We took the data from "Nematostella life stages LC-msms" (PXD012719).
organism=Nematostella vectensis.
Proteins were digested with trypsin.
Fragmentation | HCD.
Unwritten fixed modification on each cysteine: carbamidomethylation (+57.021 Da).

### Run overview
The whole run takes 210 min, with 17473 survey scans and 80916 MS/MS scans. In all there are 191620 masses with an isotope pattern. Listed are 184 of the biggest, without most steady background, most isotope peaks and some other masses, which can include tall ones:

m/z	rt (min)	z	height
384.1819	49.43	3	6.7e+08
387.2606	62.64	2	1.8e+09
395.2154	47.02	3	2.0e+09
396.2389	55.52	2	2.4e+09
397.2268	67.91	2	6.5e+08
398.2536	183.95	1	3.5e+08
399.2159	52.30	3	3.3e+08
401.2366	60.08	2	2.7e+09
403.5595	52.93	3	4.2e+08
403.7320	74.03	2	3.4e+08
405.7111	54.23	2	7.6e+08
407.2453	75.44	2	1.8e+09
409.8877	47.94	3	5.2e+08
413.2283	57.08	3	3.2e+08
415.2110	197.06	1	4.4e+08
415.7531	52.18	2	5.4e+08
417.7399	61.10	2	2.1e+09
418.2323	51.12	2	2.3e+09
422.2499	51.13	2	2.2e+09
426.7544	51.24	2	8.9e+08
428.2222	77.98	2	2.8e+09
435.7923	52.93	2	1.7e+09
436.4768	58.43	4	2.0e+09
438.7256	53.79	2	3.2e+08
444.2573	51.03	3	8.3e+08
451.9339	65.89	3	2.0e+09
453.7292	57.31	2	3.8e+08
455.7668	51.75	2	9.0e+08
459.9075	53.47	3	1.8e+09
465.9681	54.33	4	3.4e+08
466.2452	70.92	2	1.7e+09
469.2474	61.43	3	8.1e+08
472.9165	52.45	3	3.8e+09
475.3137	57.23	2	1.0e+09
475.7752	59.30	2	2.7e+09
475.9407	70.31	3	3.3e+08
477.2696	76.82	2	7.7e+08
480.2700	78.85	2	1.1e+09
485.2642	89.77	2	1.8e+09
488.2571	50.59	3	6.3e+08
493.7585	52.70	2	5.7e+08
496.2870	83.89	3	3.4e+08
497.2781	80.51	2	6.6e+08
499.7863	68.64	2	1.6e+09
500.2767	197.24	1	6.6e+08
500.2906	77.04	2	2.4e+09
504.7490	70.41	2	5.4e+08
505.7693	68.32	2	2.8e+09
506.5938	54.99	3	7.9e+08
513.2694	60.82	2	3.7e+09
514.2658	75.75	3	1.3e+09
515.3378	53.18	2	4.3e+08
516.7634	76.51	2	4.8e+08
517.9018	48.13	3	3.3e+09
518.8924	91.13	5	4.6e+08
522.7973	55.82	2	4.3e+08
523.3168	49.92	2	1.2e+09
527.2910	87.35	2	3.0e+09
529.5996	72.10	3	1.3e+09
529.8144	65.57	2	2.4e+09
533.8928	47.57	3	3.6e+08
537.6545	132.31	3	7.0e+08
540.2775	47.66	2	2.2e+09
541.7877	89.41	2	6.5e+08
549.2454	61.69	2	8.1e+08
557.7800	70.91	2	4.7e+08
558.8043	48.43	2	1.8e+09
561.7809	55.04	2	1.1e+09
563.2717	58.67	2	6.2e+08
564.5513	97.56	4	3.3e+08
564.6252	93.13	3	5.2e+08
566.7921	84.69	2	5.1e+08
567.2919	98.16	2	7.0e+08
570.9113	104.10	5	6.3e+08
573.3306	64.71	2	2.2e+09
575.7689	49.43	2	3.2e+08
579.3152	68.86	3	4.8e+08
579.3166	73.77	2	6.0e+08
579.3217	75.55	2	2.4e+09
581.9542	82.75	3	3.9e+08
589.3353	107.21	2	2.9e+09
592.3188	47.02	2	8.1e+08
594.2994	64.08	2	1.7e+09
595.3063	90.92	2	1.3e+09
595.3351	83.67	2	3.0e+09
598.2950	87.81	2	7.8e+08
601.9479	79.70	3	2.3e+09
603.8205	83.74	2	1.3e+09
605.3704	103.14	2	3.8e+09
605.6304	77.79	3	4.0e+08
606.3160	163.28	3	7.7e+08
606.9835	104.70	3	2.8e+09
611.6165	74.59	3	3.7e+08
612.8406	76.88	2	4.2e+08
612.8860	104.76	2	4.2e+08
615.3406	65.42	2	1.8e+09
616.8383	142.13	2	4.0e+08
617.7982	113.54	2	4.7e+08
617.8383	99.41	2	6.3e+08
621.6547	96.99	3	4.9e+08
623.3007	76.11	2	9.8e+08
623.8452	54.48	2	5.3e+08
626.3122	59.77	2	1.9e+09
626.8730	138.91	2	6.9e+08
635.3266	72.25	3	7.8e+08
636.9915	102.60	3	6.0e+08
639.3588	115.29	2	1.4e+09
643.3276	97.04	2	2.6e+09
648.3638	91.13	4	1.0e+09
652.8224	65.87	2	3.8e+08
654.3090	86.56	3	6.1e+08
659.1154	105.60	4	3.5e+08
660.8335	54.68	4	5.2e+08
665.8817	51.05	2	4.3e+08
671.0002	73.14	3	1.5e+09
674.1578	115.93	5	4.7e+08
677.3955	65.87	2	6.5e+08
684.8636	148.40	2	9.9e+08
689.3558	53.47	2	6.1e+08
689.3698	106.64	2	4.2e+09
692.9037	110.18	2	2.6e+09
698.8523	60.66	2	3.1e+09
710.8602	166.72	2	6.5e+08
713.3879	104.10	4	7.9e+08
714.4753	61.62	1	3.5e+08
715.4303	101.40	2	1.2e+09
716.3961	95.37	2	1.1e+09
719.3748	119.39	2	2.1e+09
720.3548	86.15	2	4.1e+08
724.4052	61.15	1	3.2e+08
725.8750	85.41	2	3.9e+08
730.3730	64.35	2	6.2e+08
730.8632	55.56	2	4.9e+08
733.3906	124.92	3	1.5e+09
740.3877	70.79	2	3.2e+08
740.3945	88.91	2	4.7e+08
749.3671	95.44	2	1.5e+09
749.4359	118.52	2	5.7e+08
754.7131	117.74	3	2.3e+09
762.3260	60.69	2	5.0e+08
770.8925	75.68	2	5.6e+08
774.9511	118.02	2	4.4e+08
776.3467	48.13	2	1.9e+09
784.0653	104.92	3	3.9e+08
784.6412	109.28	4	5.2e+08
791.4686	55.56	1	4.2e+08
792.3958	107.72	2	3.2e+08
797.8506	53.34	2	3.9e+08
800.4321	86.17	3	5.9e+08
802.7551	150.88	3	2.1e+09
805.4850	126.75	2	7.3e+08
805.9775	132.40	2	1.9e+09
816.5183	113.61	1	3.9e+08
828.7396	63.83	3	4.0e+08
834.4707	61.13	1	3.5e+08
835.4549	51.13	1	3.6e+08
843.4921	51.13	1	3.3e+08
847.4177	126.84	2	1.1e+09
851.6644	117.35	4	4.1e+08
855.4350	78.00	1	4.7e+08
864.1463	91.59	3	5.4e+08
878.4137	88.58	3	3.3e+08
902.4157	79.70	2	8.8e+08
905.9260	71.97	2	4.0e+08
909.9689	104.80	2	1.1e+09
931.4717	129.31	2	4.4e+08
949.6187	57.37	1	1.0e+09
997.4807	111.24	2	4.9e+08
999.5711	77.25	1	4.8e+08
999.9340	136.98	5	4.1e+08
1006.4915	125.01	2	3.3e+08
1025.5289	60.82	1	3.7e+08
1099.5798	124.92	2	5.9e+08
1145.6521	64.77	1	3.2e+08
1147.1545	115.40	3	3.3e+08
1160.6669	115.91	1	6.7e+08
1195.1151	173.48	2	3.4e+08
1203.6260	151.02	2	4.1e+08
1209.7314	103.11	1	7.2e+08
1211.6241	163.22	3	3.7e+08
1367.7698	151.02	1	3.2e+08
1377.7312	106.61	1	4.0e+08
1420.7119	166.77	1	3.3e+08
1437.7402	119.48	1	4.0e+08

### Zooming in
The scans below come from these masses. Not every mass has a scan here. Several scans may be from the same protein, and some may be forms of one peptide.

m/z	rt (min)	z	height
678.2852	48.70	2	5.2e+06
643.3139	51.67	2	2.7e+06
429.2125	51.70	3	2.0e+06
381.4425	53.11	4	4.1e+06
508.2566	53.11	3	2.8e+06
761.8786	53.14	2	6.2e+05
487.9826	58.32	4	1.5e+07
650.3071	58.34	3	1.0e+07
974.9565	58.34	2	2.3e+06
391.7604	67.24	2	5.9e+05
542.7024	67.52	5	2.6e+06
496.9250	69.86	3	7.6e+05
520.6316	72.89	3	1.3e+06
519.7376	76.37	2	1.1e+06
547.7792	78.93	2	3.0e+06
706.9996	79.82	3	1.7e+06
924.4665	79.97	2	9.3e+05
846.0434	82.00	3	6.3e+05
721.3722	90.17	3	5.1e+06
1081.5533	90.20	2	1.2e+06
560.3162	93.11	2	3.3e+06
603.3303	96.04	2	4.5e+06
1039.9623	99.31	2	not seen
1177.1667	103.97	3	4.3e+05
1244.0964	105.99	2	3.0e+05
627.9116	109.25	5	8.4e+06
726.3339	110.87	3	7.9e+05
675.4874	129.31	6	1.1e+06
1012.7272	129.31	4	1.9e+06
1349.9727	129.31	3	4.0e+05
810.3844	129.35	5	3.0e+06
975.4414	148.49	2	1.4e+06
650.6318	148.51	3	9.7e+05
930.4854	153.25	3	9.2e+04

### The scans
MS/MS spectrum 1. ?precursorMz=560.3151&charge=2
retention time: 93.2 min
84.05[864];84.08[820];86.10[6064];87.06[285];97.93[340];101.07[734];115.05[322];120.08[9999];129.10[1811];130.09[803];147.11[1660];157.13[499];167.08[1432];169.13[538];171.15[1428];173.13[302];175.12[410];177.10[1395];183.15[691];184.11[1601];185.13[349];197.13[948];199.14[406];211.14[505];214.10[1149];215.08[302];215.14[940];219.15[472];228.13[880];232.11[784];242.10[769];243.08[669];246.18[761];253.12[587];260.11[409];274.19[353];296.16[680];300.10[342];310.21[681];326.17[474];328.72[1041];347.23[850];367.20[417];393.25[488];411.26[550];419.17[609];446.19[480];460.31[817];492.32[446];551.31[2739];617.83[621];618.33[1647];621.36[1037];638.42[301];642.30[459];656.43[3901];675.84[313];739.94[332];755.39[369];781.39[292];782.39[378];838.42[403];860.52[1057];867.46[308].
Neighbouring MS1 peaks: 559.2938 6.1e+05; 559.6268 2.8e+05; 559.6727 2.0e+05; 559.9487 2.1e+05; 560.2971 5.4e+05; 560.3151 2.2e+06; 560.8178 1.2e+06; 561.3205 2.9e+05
Interpretation: QMGFPVLTVK - 0.99
From: Aminopeptidase (NEMVEDRAFT_v1g240852, A7RUV9)
Ion assignments: 147.11 = y1, 246.18 = y2, 347.23 = y3, 460.31 = y4, 656.43 = y6, 328.72 = y6^2, 860.52 = y8, 260.11 = b2, 129.10 = y1-H2O, 130.09 = y1-NH3, 638.42 = y6-H2O, 393.25 = y7-H2O^2, 242.10 = b2-H2O, 243.08 = b2-NH3, 300.10 = b3-NH3, 446.19 = b4-H2O, 642.30 = b6-H2O, 755.39 = b7-H2O, 101.07 = a1, 232.11 = a2, 551.31 = p-H2O^2, 169.13 = int(PV-CO), 197.13 = int(PV), 215.14 = int(LT), 310.21 = int(PVL), 411.26 = int(PVLT), 84.05 = imm. Q-NH3, 84.08 = imm. K-NH3, 86.10 = imm. L/I, 120.08 = imm. F

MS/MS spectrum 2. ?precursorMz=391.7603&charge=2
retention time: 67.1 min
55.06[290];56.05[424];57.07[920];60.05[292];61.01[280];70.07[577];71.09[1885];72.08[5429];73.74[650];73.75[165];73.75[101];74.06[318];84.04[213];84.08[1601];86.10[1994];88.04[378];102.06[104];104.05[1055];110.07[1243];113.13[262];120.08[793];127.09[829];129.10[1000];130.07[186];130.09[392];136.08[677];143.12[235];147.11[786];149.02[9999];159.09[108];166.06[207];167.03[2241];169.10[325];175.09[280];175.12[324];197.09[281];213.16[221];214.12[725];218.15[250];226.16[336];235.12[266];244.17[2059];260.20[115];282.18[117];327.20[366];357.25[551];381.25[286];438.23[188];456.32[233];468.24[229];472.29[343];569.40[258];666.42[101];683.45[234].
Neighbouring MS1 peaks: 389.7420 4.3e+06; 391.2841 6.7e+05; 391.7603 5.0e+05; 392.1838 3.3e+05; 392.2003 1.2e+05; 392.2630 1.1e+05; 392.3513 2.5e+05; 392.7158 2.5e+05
Interpretation: VNLVLPK - 0.99
From: phosphoserine transaminase (NEMVEDRAFT_v1g206542, A7S471)
Ion assignments: 147.11 = y1, 244.17 = y2, 357.25 = y3, 456.32 = y4, 569.40 = y5, 683.45 = y6, 214.12 = b2, 327.20 = b3, 129.10 = y1-H2O, 130.09 = y1-NH3, 226.16 = y2-H2O, 666.42 = y6-NH3, 197.09 = b2-NH3, 70.07 = imm. P, 72.08 = imm. V, 84.08 = imm. K-NH3, 86.10 = imm. L/I

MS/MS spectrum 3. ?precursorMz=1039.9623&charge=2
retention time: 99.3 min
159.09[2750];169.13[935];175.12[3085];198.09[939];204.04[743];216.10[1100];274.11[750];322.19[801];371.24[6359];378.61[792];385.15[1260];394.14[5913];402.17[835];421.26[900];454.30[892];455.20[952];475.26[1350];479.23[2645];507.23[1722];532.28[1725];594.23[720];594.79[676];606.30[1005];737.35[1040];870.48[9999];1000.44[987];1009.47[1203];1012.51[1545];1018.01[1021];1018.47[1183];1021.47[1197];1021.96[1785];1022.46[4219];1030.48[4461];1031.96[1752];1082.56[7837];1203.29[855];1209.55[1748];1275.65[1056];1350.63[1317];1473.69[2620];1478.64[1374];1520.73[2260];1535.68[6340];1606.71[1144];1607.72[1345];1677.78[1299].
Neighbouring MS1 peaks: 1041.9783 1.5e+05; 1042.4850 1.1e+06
Interpretation: QSWAAGPGDTSGYEWDPVR - 0.99
From: RRM domain-containing protein (NEMVEDRAFT_v1g192886, A7SRZ1)
Ion assignments: 175.12 = y1, 371.24 = y3, 1021.47 = y8, 1209.55 = y10, 1478.64 = y13, 1535.68 = y14, 1606.71 = y15, 1677.78 = y16, 216.10 = b2, 402.17 = b3, 198.09 = b2-H2O, 385.15 = b3-NH3, 455.20 = b4-H2O, 737.35 = b8-H2O, 159.09 = imm. W, 1607.72 = y15 M+1

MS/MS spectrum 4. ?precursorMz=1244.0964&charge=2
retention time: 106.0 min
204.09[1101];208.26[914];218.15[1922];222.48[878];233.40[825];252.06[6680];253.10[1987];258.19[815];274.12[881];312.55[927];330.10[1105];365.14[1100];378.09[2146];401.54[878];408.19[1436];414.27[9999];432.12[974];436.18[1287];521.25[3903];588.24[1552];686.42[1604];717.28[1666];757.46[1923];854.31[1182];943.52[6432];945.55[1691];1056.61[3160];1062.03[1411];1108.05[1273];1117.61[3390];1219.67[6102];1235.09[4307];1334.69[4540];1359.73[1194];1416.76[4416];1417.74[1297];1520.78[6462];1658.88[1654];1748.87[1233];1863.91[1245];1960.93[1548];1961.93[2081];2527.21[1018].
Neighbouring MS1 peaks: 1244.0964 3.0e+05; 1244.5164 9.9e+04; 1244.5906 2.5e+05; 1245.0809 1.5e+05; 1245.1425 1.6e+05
Interpretation: YSNASTDDLWDYLGEASGKPVAK - 0.90
From: Aminopeptidase (NEMVEDRAFT_v1g240852, A7RUV9)
Ion assignments: 218.15 = y2, 414.27 = y4, 686.42 = y7, 757.46 = y8, 943.52 = y10, 1056.61 = y11, 1219.67 = y12, 1334.69 = y13, 1520.78 = y14, 1748.87 = y16, 1863.91 = y17, 1062.03 = y20^2, 365.14 = b3, 436.18 = b4, 854.31 = b8, 408.19 = a4, 1235.09 = p-H2O^2

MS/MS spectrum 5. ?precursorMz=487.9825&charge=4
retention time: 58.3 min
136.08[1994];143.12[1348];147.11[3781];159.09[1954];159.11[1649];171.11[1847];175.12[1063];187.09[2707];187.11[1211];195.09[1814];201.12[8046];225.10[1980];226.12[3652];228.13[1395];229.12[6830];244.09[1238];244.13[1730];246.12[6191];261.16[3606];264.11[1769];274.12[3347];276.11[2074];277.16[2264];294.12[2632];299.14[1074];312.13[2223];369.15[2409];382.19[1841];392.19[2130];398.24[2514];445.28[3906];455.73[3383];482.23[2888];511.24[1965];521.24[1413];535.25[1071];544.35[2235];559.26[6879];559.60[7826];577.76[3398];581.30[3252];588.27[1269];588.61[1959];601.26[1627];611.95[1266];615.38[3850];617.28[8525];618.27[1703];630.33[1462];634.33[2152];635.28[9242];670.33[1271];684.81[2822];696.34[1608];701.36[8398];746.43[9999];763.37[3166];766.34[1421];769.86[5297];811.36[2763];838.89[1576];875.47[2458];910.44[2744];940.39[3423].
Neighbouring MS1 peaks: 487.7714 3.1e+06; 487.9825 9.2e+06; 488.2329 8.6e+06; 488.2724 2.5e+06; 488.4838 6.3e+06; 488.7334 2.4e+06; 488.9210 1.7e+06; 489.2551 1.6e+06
Interpretation: VSSHGLVDDEFKNEMNK - 0.99
From: UspA domain-containing protein (NEMVEDRAFT_v1g236573, A7RRQ2)
Ion assignments: 147.11 = y1, 261.16 = y2, 392.19 = y3, 521.24 = y4, 635.28 = y5, 763.37 = y6, 382.19 = y6^2, 577.76 = y9^2, 684.81 = y11^2, 769.86 = y13^2, 559.26 = y14^3, 588.27 = y15^3, 617.28 = y16^3, 187.11 = b2, 581.30 = b6, 910.44 = b9, 244.13 = y2-NH3, 159.11 = a2, 294.12 = int(SSH-H2O), 312.13 = int(SSH), 369.15 = int(SSHG), 559.60 = y14^3 M+1, 588.61 = y15^3 M+1

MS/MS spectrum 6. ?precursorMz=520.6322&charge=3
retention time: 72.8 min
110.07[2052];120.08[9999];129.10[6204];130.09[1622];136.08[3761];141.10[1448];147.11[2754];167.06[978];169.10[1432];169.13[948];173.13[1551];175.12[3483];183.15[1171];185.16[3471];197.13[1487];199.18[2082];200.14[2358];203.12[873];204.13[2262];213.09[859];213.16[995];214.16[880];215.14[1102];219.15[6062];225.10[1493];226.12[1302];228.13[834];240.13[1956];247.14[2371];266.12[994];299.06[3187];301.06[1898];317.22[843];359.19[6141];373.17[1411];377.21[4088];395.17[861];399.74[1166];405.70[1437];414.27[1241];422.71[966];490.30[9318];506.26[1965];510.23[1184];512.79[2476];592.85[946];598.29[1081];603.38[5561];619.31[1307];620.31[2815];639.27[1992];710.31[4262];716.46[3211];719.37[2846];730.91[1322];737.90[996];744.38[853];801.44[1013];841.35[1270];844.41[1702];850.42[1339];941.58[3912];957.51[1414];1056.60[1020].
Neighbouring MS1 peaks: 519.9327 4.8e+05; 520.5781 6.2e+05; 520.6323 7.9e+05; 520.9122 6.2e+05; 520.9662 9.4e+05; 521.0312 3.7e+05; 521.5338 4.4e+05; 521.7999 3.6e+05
Interpretation: VFEKDPQLIITTR - 0.99
From: RRM domain-containing protein (NEMVEDRAFT_v1g192886, A7SRZ1)
Ion assignments: 175.12 = y1, 377.21 = y3, 490.30 = y4, 603.38 = y5, 716.46 = y6, 941.58 = y8, 1056.60 = y9, 592.85 = y10^2, 730.91 = y12^2, 247.14 = b2, 619.31 = b5, 844.41 = b7, 422.71 = b7^2, 957.51 = b8, 219.15 = a2, 373.17 = int(EKD), 120.08 = imm. F

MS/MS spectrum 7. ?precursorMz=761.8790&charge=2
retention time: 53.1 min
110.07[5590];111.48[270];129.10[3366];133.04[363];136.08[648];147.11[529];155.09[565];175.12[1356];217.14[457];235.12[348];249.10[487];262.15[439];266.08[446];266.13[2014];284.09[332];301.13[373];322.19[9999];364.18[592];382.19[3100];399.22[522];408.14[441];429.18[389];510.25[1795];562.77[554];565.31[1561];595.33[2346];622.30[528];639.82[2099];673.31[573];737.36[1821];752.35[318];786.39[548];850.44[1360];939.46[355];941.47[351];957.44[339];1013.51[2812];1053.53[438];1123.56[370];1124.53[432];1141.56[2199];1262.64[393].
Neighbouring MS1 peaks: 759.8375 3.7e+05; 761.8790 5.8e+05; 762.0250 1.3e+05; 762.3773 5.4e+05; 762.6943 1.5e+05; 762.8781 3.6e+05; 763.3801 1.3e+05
Interpretation: MLHQYIGDKDFR - 0.99
From: Aminopeptidase (NEMVEDRAFT_v1g240852, A7RUV9)
Ion assignments: 175.12 = y1, 322.19 = y2, 565.31 = y4, 737.36 = y6, 850.44 = y7, 1013.51 = y8, 1141.56 = y9, 639.82 = y10^2, 382.19 = b3, 510.25 = b4, 673.31 = b5, 786.39 = b6, 1123.56 = y9-H2O, 1124.53 = y9-NH3, 562.77 = y9-NH3^2, 364.18 = b3-H2O, 217.14 = a2, 266.13 = int(HQ), 110.07 = imm. H, 136.08 = imm. Y

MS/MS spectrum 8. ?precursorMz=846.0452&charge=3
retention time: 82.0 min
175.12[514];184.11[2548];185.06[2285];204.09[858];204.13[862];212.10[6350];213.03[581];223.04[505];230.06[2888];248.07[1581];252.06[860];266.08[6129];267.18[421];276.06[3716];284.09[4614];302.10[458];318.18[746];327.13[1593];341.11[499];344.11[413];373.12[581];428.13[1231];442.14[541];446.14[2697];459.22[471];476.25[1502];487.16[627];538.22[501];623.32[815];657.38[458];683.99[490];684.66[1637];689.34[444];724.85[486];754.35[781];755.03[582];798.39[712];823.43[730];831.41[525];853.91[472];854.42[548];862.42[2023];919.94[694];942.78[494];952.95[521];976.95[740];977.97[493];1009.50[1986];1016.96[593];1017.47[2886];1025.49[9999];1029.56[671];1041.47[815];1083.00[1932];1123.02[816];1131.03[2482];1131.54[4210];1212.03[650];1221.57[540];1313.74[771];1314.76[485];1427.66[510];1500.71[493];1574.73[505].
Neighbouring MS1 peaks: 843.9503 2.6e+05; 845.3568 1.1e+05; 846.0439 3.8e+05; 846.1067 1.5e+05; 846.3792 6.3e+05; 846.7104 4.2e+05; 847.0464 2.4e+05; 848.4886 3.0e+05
Interpretation: CDPNPNDQFARPDGESLFGTNGK - 0.99
From: Uncharacterized protein (NEMVEDRAFT_v1g240817, A7RUP7)
Ion assignments: 204.13 = y2, 318.18 = y3, 476.25 = y5, 623.32 = y6, 823.43 = y8, 1009.50 = y10, 1221.57 = y12, 689.34 = y13^2, 724.85 = y14^2, 798.39 = y15^2, 862.42 = y16^2, 919.94 = y17^2, 976.95 = y18^2, 1025.49 = y19^2, 1131.03 = y21^2, 276.06 = b2, 373.12 = b3, 487.16 = b4, 459.22 = y5-NH3, 853.91 = y16-NH3^2, 1016.96 = y19-NH3^2, 248.07 = a2, 284.09 = int(DGE-H2O), 302.10 = int(DGE), 327.13 = int(DPN), 854.42 = y16-NH3^2 M+1, 1131.54 = y21^2 M+1

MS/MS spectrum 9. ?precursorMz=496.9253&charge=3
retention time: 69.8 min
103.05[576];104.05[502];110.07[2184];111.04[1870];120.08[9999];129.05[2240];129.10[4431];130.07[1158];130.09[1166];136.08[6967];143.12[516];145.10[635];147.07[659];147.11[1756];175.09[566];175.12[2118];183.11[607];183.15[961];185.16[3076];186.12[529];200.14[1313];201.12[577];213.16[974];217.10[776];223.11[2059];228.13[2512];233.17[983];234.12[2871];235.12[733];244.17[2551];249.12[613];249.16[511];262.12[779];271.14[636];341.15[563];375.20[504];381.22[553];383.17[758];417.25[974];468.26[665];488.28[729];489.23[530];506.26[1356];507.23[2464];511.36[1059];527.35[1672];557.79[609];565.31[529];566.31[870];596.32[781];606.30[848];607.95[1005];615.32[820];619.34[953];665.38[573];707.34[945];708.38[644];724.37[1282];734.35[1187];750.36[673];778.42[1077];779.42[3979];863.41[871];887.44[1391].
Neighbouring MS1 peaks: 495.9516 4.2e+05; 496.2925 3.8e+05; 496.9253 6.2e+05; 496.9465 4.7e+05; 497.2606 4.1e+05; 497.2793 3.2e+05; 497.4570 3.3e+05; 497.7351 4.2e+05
Interpretation: NFLNLYQQSHPK - 0.99
From: Uncharacterized protein (NEMVEDRAFT_v1g240817, A7RUP7)
Ion assignments: 147.11 = y1, 244.17 = y2, 381.22 = y3, 468.26 = y4, 596.32 = y5, 724.37 = y6, 887.44 = y7, 557.79 = y9^2, 262.12 = b2, 375.20 = b3, 129.10 = y1-H2O, 130.09 = y1-NH3, 707.34 = y6-NH3, 234.12 = a2, 110.07 = imm. H, 120.08 = imm. F, 136.08 = imm. Y
Another precursor seems to contribute: KVVLALDGSVNSMR (3+), giving 175.12 = y1, 507.23 = y4, 511.36 = b5, 606.30 = y5, 750.36 = y7

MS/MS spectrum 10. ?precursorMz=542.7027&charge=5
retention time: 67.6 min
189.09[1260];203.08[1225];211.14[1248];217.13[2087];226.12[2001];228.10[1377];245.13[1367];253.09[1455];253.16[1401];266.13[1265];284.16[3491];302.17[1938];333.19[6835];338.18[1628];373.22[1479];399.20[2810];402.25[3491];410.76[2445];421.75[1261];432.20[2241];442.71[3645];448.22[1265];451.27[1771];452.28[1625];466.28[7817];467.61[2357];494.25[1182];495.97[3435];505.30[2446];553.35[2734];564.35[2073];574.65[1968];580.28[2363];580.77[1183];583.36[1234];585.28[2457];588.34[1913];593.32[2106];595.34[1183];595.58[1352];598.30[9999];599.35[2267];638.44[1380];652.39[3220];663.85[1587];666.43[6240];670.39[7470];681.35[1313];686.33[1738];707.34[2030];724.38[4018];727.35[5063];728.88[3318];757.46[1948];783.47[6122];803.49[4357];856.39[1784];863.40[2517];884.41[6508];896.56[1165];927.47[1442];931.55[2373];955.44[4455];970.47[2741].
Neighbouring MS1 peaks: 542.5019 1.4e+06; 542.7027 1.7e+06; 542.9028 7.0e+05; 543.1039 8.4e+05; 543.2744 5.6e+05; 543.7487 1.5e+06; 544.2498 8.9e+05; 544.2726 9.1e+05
Interpretation: IRPSVIHQPFKPIPQGNLTHDWK selected as M+1 - 0.99
From: Homogentisate 1,2-dioxygenase (NEMVEDRAFT_v1g239778, A7RPG9)
Ion assignments: 333.19 = y2, 448.22 = y3, 585.28 = y4, 686.33 = y5, 970.47 = y8, 598.30 = y10^2, 399.20 = y10^3, 593.32 = y15^3, 553.35 = b5, 666.43 = b6, 803.49 = b7, 402.25 = b7^2, 931.55 = b8, 466.28 = b8^2, 588.34 = b10^2, 652.39 = b11^2, 467.61 = b12^3, 757.46 = b13^2, 505.30 = b13^3, 599.35 = b16^3, 253.16 = b2-NH3, 638.44 = a6, 211.14 = int(PI), 217.13 = int(PF-CO), 226.12 = int(QP), 245.13 = int(PF), 253.09 = int(HD), 266.13 = int(HQ), 284.16 = int(PSV), 373.22 = int(PFK), 583.36 = int(PFKPI)

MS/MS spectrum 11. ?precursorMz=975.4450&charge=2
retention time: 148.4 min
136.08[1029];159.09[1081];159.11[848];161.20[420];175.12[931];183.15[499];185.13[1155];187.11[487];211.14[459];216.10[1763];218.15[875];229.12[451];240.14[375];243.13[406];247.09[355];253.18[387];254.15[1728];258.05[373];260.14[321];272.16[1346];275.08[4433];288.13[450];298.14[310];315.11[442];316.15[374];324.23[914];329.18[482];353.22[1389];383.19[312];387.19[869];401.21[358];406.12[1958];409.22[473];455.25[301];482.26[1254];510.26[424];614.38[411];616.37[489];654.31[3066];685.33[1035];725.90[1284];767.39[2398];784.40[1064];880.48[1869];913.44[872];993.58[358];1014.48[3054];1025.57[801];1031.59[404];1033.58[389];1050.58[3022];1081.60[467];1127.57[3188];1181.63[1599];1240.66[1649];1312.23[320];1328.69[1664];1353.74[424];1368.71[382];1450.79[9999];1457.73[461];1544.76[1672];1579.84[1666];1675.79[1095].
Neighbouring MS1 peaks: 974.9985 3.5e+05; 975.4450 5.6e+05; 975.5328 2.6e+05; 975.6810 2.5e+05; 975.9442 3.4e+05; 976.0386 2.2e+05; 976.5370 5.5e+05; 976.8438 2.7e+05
Interpretation: NCMSEFMGLILGSYEAK - 0.99
From: Homogentisate 1,2-dioxygenase (NEMVEDRAFT_v1g239778, A7RPG9)
Ion assignments: 218.15 = y2, 510.26 = y4, 654.31 = y6, 767.39 = y7, 880.48 = y8, 1050.58 = y10, 1181.63 = y11, 1328.69 = y12, 1457.73 = y13, 1544.76 = y14, 1675.79 = y15, 275.08 = b2, 406.12 = b3, 329.18 = y3-H2O, 258.05 = b2-NH3, 247.09 = a2, 136.08 = imm. Y

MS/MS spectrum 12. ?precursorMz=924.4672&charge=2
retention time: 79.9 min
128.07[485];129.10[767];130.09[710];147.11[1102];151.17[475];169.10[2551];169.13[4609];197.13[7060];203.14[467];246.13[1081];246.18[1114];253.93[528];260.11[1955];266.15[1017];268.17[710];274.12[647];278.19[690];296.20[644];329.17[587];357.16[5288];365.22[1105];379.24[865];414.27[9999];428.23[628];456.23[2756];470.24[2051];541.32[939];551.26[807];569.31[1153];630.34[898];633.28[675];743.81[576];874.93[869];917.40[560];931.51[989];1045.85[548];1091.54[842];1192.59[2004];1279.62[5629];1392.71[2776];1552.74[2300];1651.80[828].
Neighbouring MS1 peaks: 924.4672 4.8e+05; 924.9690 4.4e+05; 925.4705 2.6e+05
Interpretation: VPVCISTCTSLSEPAVK - 0.99
From: Aminopeptidase (NEMVEDRAFT_v1g240852, A7RUV9)
Ion assignments: 147.11 = y1, 246.18 = y2, 414.27 = y4, 630.34 = y6, 931.51 = y9, 1091.54 = y10, 1192.59 = y11, 1279.62 = y12, 1392.71 = y13, 1552.74 = y14, 1651.80 = y15, 874.93 = y16^2, 197.13 = b2, 296.20 = b3, 456.23 = b4, 569.31 = b5, 129.10 = y1-H2O, 130.09 = y1-NH3, 278.19 = b3-H2O, 169.13 = a2, 428.23 = a4, 541.32 = a5, 169.10 = int(PA), 246.13 = int(CI-CO), 260.11 = int(VC), 268.17 = int(PAV), 274.12 = int(CI), 357.16 = int(PVC), 470.24 = int(PVCI)

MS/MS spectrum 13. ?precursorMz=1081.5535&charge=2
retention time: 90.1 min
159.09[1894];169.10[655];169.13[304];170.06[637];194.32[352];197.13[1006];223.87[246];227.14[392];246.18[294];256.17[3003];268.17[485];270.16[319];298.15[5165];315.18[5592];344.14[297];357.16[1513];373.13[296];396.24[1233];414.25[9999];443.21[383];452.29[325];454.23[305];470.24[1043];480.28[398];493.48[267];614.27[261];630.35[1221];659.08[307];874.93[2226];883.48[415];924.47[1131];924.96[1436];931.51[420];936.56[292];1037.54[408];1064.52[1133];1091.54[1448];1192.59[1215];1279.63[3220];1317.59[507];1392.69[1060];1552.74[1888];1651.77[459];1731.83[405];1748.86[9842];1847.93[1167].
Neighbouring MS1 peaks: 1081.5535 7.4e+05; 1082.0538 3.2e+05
Against scan 12, the neutral mass is about 314.17 Da heavier. Shared peaks include scan 12's y2, y6, y9, y10, y11, y12, y13 and y14. Moved by the same mass: scan 12's b5 to 883.48 (b7 here).
Interpretation: WKVPVCISTCTSLSEPAVK - 0.99
From: Aminopeptidase (NEMVEDRAFT_v1g240852, A7RUV9)
Ion assignments: 246.18 = y2, 630.35 = y6, 931.51 = y9, 1091.54 = y10, 1192.59 = y11, 1279.63 = y12, 1392.69 = y13, 1552.74 = y14, 1847.93 = y17, 924.47 = y17^2, 315.18 = b2, 414.25 = b3, 883.48 = b7, 1748.86 = b15, 874.93 = b15^2, 298.15 = b2-NH3, 396.24 = b3-H2O, 1731.83 = b15-NH3, 169.10 = int(PA), 169.13 = int(VP-CO), 197.13 = int(VP), 268.17 = int(PAV), 357.16 = int(PVC), 470.24 = int(PVCI), 159.09 = imm. W, 924.96 = y17^2 M+1

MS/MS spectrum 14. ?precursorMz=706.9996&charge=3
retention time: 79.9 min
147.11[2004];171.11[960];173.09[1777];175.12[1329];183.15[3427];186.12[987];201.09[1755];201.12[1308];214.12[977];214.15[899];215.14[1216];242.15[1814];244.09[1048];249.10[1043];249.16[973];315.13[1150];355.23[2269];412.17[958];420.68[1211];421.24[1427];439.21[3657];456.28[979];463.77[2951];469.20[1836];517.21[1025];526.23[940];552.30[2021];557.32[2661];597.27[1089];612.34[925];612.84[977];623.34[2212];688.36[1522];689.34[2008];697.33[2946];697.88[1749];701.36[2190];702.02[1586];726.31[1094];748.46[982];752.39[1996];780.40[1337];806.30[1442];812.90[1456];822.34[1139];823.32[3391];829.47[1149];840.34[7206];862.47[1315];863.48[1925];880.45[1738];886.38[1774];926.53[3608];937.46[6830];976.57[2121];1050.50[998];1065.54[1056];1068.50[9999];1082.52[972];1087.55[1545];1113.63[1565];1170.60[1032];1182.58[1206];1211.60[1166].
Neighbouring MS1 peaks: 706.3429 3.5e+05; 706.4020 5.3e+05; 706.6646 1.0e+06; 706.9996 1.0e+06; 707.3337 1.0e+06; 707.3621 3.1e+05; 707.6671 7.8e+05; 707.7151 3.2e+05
Interpretation: AENGPQENPIMGQEAIYEK selected as M+1 - 0.99
From: NTF2 domain-containing protein (NEMVEDRAFT_v1g38704, A7RFQ7)
Ion assignments: 147.11 = y1, 439.21 = y3, 552.30 = y4, 623.34 = y5, 752.39 = y6, 880.45 = y7, 937.46 = y8, 1068.50 = y9, 201.09 = b2, 315.13 = b3, 469.20 = b5, 597.27 = b6, 726.31 = b7, 840.34 = b8, 1050.50 = b10, 822.34 = b8-H2O, 823.32 = b8-NH3, 173.09 = a2, 244.09 = int(EN)

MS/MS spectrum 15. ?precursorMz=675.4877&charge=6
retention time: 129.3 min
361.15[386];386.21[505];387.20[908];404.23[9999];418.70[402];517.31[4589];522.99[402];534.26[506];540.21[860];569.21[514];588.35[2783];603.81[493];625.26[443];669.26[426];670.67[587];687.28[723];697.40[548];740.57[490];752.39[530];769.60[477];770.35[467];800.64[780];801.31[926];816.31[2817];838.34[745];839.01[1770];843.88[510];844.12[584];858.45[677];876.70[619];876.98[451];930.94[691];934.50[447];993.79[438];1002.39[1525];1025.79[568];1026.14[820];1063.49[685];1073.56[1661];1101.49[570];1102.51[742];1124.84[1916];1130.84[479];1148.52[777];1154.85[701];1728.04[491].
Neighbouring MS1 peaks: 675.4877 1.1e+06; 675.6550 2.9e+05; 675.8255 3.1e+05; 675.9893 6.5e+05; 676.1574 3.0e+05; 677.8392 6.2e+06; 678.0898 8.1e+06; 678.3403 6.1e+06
Interpretation: HSEDAFEWYVNNMHHEEDELILVHVLDSAAIQTR - 0.90
From: UspA domain-containing protein (NEMVEDRAFT_v1g236573, A7RRQ2)
Ion assignments: 404.23 = y3, 517.31 = y4, 588.35 = y5, 540.21 = b5, 687.28 = b6, 816.31 = b7, 1002.39 = b8, 800.64 = b19^3, 838.34 = b20^3, 1101.49 = b27^3, 386.21 = y3-H2O, 387.20 = y3-NH3, 669.26 = b6-H2O

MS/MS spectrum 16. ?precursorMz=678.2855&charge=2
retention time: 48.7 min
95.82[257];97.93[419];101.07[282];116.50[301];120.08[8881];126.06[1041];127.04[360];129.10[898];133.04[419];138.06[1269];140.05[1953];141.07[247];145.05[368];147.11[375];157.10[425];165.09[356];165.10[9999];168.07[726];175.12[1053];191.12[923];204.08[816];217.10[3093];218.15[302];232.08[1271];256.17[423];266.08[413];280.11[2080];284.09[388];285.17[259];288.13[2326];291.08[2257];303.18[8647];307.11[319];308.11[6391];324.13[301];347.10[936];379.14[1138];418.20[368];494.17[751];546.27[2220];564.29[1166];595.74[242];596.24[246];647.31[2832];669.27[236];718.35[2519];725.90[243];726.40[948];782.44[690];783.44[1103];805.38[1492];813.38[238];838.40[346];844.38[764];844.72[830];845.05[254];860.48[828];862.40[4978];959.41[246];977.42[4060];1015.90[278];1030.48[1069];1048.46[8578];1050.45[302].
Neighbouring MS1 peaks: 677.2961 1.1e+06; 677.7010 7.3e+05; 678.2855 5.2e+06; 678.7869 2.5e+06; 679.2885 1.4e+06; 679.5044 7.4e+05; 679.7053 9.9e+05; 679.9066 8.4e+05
Interpretation: FCADGSATGADQR - 0.99
From: Aminopeptidase (NEMVEDRAFT_v1g240852, A7RUV9)
Ion assignments: 175.12 = y1, 303.18 = y2, 418.20 = y3, 546.27 = y5, 647.31 = y6, 718.35 = y7, 805.38 = y8, 862.40 = y9, 977.42 = y10, 1048.46 = y11, 308.11 = b2, 379.14 = b3, 494.17 = b4, 285.17 = y2-H2O, 844.38 = y9-H2O, 959.41 = y10-H2O, 595.74 = y12-H2O^2, 596.24 = y12-NH3^2, 280.11 = a2, 669.27 = p-H2O^2, 204.08 = int(CA-CO), 232.08 = int(CA), 347.10 = int(CAD), 101.07 = imm. Q, 120.08 = imm. F, 133.04 = imm. C(cam)

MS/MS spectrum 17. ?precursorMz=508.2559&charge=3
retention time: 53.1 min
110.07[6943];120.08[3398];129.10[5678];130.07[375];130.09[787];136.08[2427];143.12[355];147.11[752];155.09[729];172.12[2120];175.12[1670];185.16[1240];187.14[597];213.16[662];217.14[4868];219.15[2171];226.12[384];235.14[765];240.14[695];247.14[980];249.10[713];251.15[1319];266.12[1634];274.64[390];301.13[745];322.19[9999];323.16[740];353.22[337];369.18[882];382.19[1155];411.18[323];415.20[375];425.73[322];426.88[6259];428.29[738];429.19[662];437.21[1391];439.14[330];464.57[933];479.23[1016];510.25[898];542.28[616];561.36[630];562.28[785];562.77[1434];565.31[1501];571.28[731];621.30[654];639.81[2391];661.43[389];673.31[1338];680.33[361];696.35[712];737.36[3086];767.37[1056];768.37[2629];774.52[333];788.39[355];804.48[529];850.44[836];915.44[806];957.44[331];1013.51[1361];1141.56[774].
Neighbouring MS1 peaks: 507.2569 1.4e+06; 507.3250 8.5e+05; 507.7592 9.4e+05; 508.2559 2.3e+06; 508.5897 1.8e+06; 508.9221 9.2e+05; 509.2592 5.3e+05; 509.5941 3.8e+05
Same neutral mass as scan 7, at another charge and at about the same time. Shared peaks include that scan's y1, y2, y4, y6, y7, y8, y9 and y10^2.
Interpretation: MLHQYIGDKDFR - 0.99
From: Aminopeptidase (NEMVEDRAFT_v1g240852, A7RUV9)
Ion assignments: 175.12 = y1, 322.19 = y2, 437.21 = y3, 565.31 = y4, 680.33 = y5, 737.36 = y6, 369.18 = y6^2, 850.44 = y7, 425.73 = y7^2, 1013.51 = y8, 1141.56 = y9, 571.28 = y9^2, 639.81 = y10^2, 426.88 = y10^3, 696.35 = y11^2, 464.57 = y11^3, 382.19 = b3, 510.25 = b4, 673.31 = b5, 274.64 = y4-NH3^2, 562.28 = y9-H2O^2, 562.77 = y9-NH3^2, 217.14 = a2, 251.15 = int(LH), 266.12 = int(HQ), 429.19 = int(HQY), 542.28 = int(LHQY), 110.07 = imm. H, 120.08 = imm. F, 136.08 = imm. Y

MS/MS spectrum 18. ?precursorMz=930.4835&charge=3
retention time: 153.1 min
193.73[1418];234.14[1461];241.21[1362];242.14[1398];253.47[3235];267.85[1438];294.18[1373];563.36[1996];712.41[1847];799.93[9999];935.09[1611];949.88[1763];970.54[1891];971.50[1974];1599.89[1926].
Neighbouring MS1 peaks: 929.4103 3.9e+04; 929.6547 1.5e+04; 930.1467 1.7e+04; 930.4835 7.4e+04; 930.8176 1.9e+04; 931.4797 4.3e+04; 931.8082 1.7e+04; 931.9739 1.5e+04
Interpretation: IQAGQNSLYNTPPTYGIYIMGLVFK selected as M+1 - 0.50
From: phosphoserine transaminase (NEMVEDRAFT_v1g206542, A7S471), if the peptide is right
Ion assignments: 294.18 = y2, 563.36 = y5, 970.54 = y8, 799.93 = y14^2

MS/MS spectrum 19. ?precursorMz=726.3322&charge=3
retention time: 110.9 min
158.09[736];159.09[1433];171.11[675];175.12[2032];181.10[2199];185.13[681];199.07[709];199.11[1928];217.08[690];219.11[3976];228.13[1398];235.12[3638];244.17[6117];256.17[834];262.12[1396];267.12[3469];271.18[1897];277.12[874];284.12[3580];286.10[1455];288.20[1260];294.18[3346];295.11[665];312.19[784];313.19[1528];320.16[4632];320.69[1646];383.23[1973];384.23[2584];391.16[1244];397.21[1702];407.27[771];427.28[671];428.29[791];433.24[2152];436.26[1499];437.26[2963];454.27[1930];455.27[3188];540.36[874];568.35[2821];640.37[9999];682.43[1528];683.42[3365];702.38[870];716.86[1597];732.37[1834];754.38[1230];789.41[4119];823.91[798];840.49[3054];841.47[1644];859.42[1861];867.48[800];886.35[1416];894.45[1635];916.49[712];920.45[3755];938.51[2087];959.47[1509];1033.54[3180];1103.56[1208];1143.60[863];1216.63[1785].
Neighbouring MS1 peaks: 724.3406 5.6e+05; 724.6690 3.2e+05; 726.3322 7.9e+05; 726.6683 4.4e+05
Interpretation: YMSGFGNEFSSESLPDALPK selected as M+1 - 0.75; alternatively YMSGFGN(+0.98)EFSSESLPDALPK - 0.10
From: Homogentisate 1,2-dioxygenase (NEMVEDRAFT_v1g239778, A7RPG9)
Ion assignments (top candidate): 244.17 = y2, 428.29 = y4, 640.37 = y6, 320.69 = y6^2, 840.49 = y8, 1143.60 = y11, 295.11 = b2, 886.35 = b8, 267.12 = a2, 262.12 = int(GFG), 284.12 = int(PDA), 391.16 = int(NEF), 397.21 = int(LPDA)

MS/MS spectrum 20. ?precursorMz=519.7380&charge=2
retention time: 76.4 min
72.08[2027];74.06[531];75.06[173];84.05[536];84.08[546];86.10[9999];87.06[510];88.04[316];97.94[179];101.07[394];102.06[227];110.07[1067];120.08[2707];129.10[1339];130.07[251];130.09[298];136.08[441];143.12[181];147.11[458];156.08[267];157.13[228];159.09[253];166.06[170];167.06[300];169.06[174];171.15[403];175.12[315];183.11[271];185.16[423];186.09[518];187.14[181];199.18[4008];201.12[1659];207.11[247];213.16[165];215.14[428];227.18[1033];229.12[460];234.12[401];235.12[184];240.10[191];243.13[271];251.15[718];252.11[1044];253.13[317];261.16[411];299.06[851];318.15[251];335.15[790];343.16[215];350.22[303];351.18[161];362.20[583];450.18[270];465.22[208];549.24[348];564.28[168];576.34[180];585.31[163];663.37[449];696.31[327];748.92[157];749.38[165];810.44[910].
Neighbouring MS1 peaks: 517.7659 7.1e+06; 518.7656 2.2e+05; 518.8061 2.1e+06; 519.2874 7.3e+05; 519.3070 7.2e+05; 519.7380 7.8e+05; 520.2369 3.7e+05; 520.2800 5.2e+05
Interpretation: DLNFVDCR - 0.99
From: NTF2 domain-containing protein (NEMVEDRAFT_v1g38704, A7RFQ7)
Ion assignments: 175.12 = y1, 335.15 = y2, 450.18 = y3, 549.24 = y4, 696.31 = y5, 229.12 = b2, 343.16 = b3, 88.04 = a1, 201.12 = a2, 72.08 = imm. V, 86.10 = imm. L/I, 87.06 = imm. N, 120.08 = imm. F

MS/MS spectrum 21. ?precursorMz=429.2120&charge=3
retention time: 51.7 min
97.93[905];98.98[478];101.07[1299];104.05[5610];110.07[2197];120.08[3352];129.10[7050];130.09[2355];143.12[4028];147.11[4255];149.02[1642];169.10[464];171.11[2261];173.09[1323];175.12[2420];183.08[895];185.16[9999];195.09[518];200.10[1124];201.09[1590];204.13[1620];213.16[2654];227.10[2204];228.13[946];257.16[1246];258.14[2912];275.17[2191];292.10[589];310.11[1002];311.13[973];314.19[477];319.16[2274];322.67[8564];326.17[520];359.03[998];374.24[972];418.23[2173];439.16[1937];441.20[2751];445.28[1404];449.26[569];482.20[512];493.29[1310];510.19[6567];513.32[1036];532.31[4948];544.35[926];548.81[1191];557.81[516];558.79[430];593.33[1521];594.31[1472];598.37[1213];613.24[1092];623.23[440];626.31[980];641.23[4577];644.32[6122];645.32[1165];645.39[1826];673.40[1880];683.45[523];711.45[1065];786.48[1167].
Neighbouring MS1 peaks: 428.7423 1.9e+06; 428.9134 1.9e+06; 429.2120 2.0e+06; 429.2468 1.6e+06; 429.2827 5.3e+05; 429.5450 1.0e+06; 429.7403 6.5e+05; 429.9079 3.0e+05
Interpretation: HGDEAMLSAVQK - 0.99
From: Aminopeptidase (NEMVEDRAFT_v1g240852, A7RUV9)
Ion assignments: 147.11 = y1, 275.17 = y2, 374.24 = y3, 445.28 = y4, 532.31 = y5, 645.39 = y6, 195.09 = b2, 310.11 = b3, 439.16 = b4, 510.19 = b5, 641.23 = b6, 129.10 = y1-H2O, 130.09 = y1-NH3, 257.16 = y2-H2O, 258.14 = y2-NH3, 292.10 = b3-H2O, 623.23 = b6-H2O, 482.20 = a5, 613.24 = a6, 101.07 = imm. Q, 104.05 = imm. M, 110.07 = imm. H

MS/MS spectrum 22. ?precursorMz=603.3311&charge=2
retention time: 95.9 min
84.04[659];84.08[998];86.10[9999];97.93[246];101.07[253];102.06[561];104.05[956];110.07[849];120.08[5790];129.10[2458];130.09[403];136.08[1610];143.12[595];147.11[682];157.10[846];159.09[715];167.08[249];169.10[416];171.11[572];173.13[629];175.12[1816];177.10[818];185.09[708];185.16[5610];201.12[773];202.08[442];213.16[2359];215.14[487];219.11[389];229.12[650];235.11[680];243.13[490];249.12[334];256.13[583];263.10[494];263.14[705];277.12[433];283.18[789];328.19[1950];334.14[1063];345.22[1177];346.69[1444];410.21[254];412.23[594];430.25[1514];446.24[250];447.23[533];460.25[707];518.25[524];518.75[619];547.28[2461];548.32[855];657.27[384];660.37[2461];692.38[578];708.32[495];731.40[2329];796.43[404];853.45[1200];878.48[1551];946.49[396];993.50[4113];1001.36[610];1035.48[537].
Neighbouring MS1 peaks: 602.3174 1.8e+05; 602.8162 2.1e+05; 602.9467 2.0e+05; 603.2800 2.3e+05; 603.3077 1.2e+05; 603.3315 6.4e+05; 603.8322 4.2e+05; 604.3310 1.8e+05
Interpretation: VLDFAISDAVR - 0.99
From: Aminopeptidase (NEMVEDRAFT_v1g240852, A7RUV9)
Ion assignments: 175.12 = y1, 345.22 = y3, 460.25 = y4, 547.28 = y5, 660.37 = y6, 731.40 = y7, 878.48 = y8, 993.50 = y9, 213.16 = b2, 328.19 = b3, 185.16 = a2, 143.12 = int(AV-CO), 171.11 = int(AV), 173.13 = int(IS-CO), 201.12 = int(IS), 219.11 = int(FA), 229.12 = int(LD), 235.11 = int(DF-CO), 263.10 = int(DF), 334.14 = int(DFA), 447.23 = int(LDFA), 86.10 = imm. L/I, 120.08 = imm. F

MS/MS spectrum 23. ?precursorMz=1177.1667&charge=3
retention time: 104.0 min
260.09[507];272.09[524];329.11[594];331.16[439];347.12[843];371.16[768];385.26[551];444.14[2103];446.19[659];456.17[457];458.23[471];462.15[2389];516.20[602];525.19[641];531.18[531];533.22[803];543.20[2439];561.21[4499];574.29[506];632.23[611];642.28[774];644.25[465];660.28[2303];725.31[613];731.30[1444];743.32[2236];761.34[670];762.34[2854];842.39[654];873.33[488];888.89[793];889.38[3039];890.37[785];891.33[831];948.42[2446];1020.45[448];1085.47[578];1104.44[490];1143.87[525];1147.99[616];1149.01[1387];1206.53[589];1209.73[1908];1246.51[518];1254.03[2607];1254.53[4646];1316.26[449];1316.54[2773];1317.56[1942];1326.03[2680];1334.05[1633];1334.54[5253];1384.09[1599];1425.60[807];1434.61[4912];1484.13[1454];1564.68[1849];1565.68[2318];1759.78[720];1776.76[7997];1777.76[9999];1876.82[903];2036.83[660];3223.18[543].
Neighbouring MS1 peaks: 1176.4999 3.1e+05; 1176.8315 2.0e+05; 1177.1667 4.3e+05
Interpretation: DSSGDVVTVCPDSATCVPDTFSGSHWGCCPLR selected as M+3 - 0.90
From: Granulins domain-containing protein (NEMVEDRAFT_v1g214367, A7SM19)
Ion assignments: 385.26 = y3, 762.34 = y6, 948.42 = y7, 1085.47 = y8, 1316.54 = y11, 1564.68 = y13, 1776.76 = y15, 888.89 = y15^2, 1147.99 = y20^2, 1254.03 = y22^2, 1334.05 = y23^2, 347.12 = b4, 462.15 = b5, 561.21 = b6, 660.28 = b7, 761.34 = b8, 1425.60 = y25-NH3^2, 272.09 = b3-H2O, 329.11 = b4-H2O, 444.14 = b5-H2O, 543.20 = b6-H2O, 642.28 = b7-H2O, 743.32 = b8-H2O, 842.39 = b9-H2O, 533.22 = a6, 260.09 = int(SGD), 371.16 = int(PDSA), 632.23 = int(PDSATC), 889.38 = y15^2 M+1, 1254.53 = y22^2 M+1, 1334.54 = y23^2 M+1, 1565.68 = y13 M+1, 1777.76 = y15 M+1

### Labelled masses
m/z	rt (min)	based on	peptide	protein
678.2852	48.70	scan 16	FCADGSATGADQR	Aminopeptidase (A7RUV9)
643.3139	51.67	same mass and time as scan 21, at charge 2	HGDEAMLSAVQK	Aminopeptidase (A7RUV9)
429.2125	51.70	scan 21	HGDEAMLSAVQK	Aminopeptidase (A7RUV9)
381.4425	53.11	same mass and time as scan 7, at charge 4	MLHQYIGDKDFR	Aminopeptidase (A7RUV9)
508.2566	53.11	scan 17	MLHQYIGDKDFR	Aminopeptidase (A7RUV9)
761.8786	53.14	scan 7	MLHQYIGDKDFR	Aminopeptidase (A7RUV9)
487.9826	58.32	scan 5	VSSHGLVDDEFKNEMNK	UspA domain-containing protein (A7RRQ2)
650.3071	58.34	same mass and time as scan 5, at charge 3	VSSHGLVDDEFKNEMNK	UspA domain-containing protein (A7RRQ2)
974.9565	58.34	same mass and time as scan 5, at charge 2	VSSHGLVDDEFKNEMNK	UspA domain-containing protein (A7RRQ2)
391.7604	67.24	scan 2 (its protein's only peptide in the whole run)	VNLVLPK	phosphoserine transaminase (A7S471) (rests on one peptide)
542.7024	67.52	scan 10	IRPSVIHQPFKPIPQGNLTHDWK selected as M+1	Homogentisate 1,2-dioxygenase (A7RPG9)
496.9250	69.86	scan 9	NFLNLYQQSHPK	Uncharacterized protein (A7RUP7)
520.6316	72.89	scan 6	VFEKDPQLIITTR	RRM domain-containing protein (A7SRZ1)
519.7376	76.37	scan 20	DLNFVDCR	NTF2 domain-containing protein (A7RFQ7)
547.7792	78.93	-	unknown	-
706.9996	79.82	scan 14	AENGPQENPIMGQEAIYEK selected as M+1	NTF2 domain-containing protein (A7RFQ7)
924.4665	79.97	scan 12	VPVCISTCTSLSEPAVK	Aminopeptidase (A7RUV9)
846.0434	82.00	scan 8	CDPNPNDQFARPDGESLFGTNGK	Uncharacterized protein (A7RUP7)
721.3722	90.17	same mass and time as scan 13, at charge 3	WKVPVCISTCTSLSEPAVK	Aminopeptidase (A7RUV9)
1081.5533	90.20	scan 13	WKVPVCISTCTSLSEPAVK	Aminopeptidase (A7RUV9)
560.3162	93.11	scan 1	QMGFPVLTVK	Aminopeptidase (A7RUV9)
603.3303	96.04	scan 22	VLDFAISDAVR	Aminopeptidase (A7RUV9)
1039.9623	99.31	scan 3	QSWAAGPGDTSGYEWDPVR	RRM domain-containing protein (A7SRZ1)
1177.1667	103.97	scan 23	DSSGDVVTVCPDSATCVPDTFSGSHWGCCPLR selected as M+3	Granulins domain-containing protein (A7SM19)
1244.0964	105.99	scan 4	YSNASTDDLWDYLGEASGKPVAK	Aminopeptidase (A7RUV9)
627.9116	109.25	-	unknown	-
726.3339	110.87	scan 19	YMSGFGNEFSSESLPDALPK selected as M+1 (uncertain)	Homogentisate 1,2-dioxygenase (A7RPG9)
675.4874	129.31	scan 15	HSEDAFEWYVNNMHHEEDELILVHVLDSAAIQTR	UspA domain-containing protein (A7RRQ2)
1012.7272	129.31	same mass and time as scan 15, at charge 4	HSEDAFEWYVNNMHHEEDELILVHVLDSAAIQTR	UspA domain-containing protein (A7RRQ2)
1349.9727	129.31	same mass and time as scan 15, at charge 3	HSEDAFEWYVNNMHHEEDELILVHVLDSAAIQTR	UspA domain-containing protein (A7RRQ2)
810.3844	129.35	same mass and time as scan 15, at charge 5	HSEDAFEWYVNNMHHEEDELILVHVLDSAAIQTR	UspA domain-containing protein (A7RRQ2)
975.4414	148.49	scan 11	NCMSEFMGLILGSYEAK	Homogentisate 1,2-dioxygenase (A7RPG9)
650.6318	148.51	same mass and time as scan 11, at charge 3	NCMSEFMGLILGSYEAK	Homogentisate 1,2-dioxygenase (A7RPG9)
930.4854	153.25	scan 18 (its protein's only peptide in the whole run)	IQAGQNSLYNTPPTYGIYIMGLVFK selected as M+1 (uncertain)	phosphoserine transaminase (A7S471), if the peptide is right (rests on one peptide)

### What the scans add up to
- Scans 1, 4, 7, 12, 13, 16, 17, 21 and 22: 8 peptides of Aminopeptidase (NEMVEDRAFT_v1g240852, A7RUV9). These scans cover residues 399-410, 422-444, 452-461, 478-509, 705-716 and 746-756 of its 864 residues.
- Scans 3 and 6: 2 peptides of RRM domain-containing protein (NEMVEDRAFT_v1g192886, A7SRZ1). These scans cover residues 36-54 and 195-207 of its 313 residues.
- Scans 5 and 15: 2 peptides of UspA domain-containing protein (NEMVEDRAFT_v1g236573, A7RRQ2). These scans cover residues 21-71 of its 155 residues.
- Scans 8 and 9: 2 peptides of Uncharacterized protein (NEMVEDRAFT_v1g240817, A7RUP7). These scans cover residues 258-269 and 356-378 of its 419 residues.
- Scans 10, 11 and 19: 3 peptides of Homogentisate 1,2-dioxygenase (NEMVEDRAFT_v1g239778, A7RPG9). These scans cover residues 6-25, 62-84 and 333-349 of its 435 residues.
- Scans 14 and 20: 2 peptides of NTF2 domain-containing protein (NEMVEDRAFT_v1g38704, A7RFQ7). These scans cover residues 45-63 and 66-73 of its 136 residues.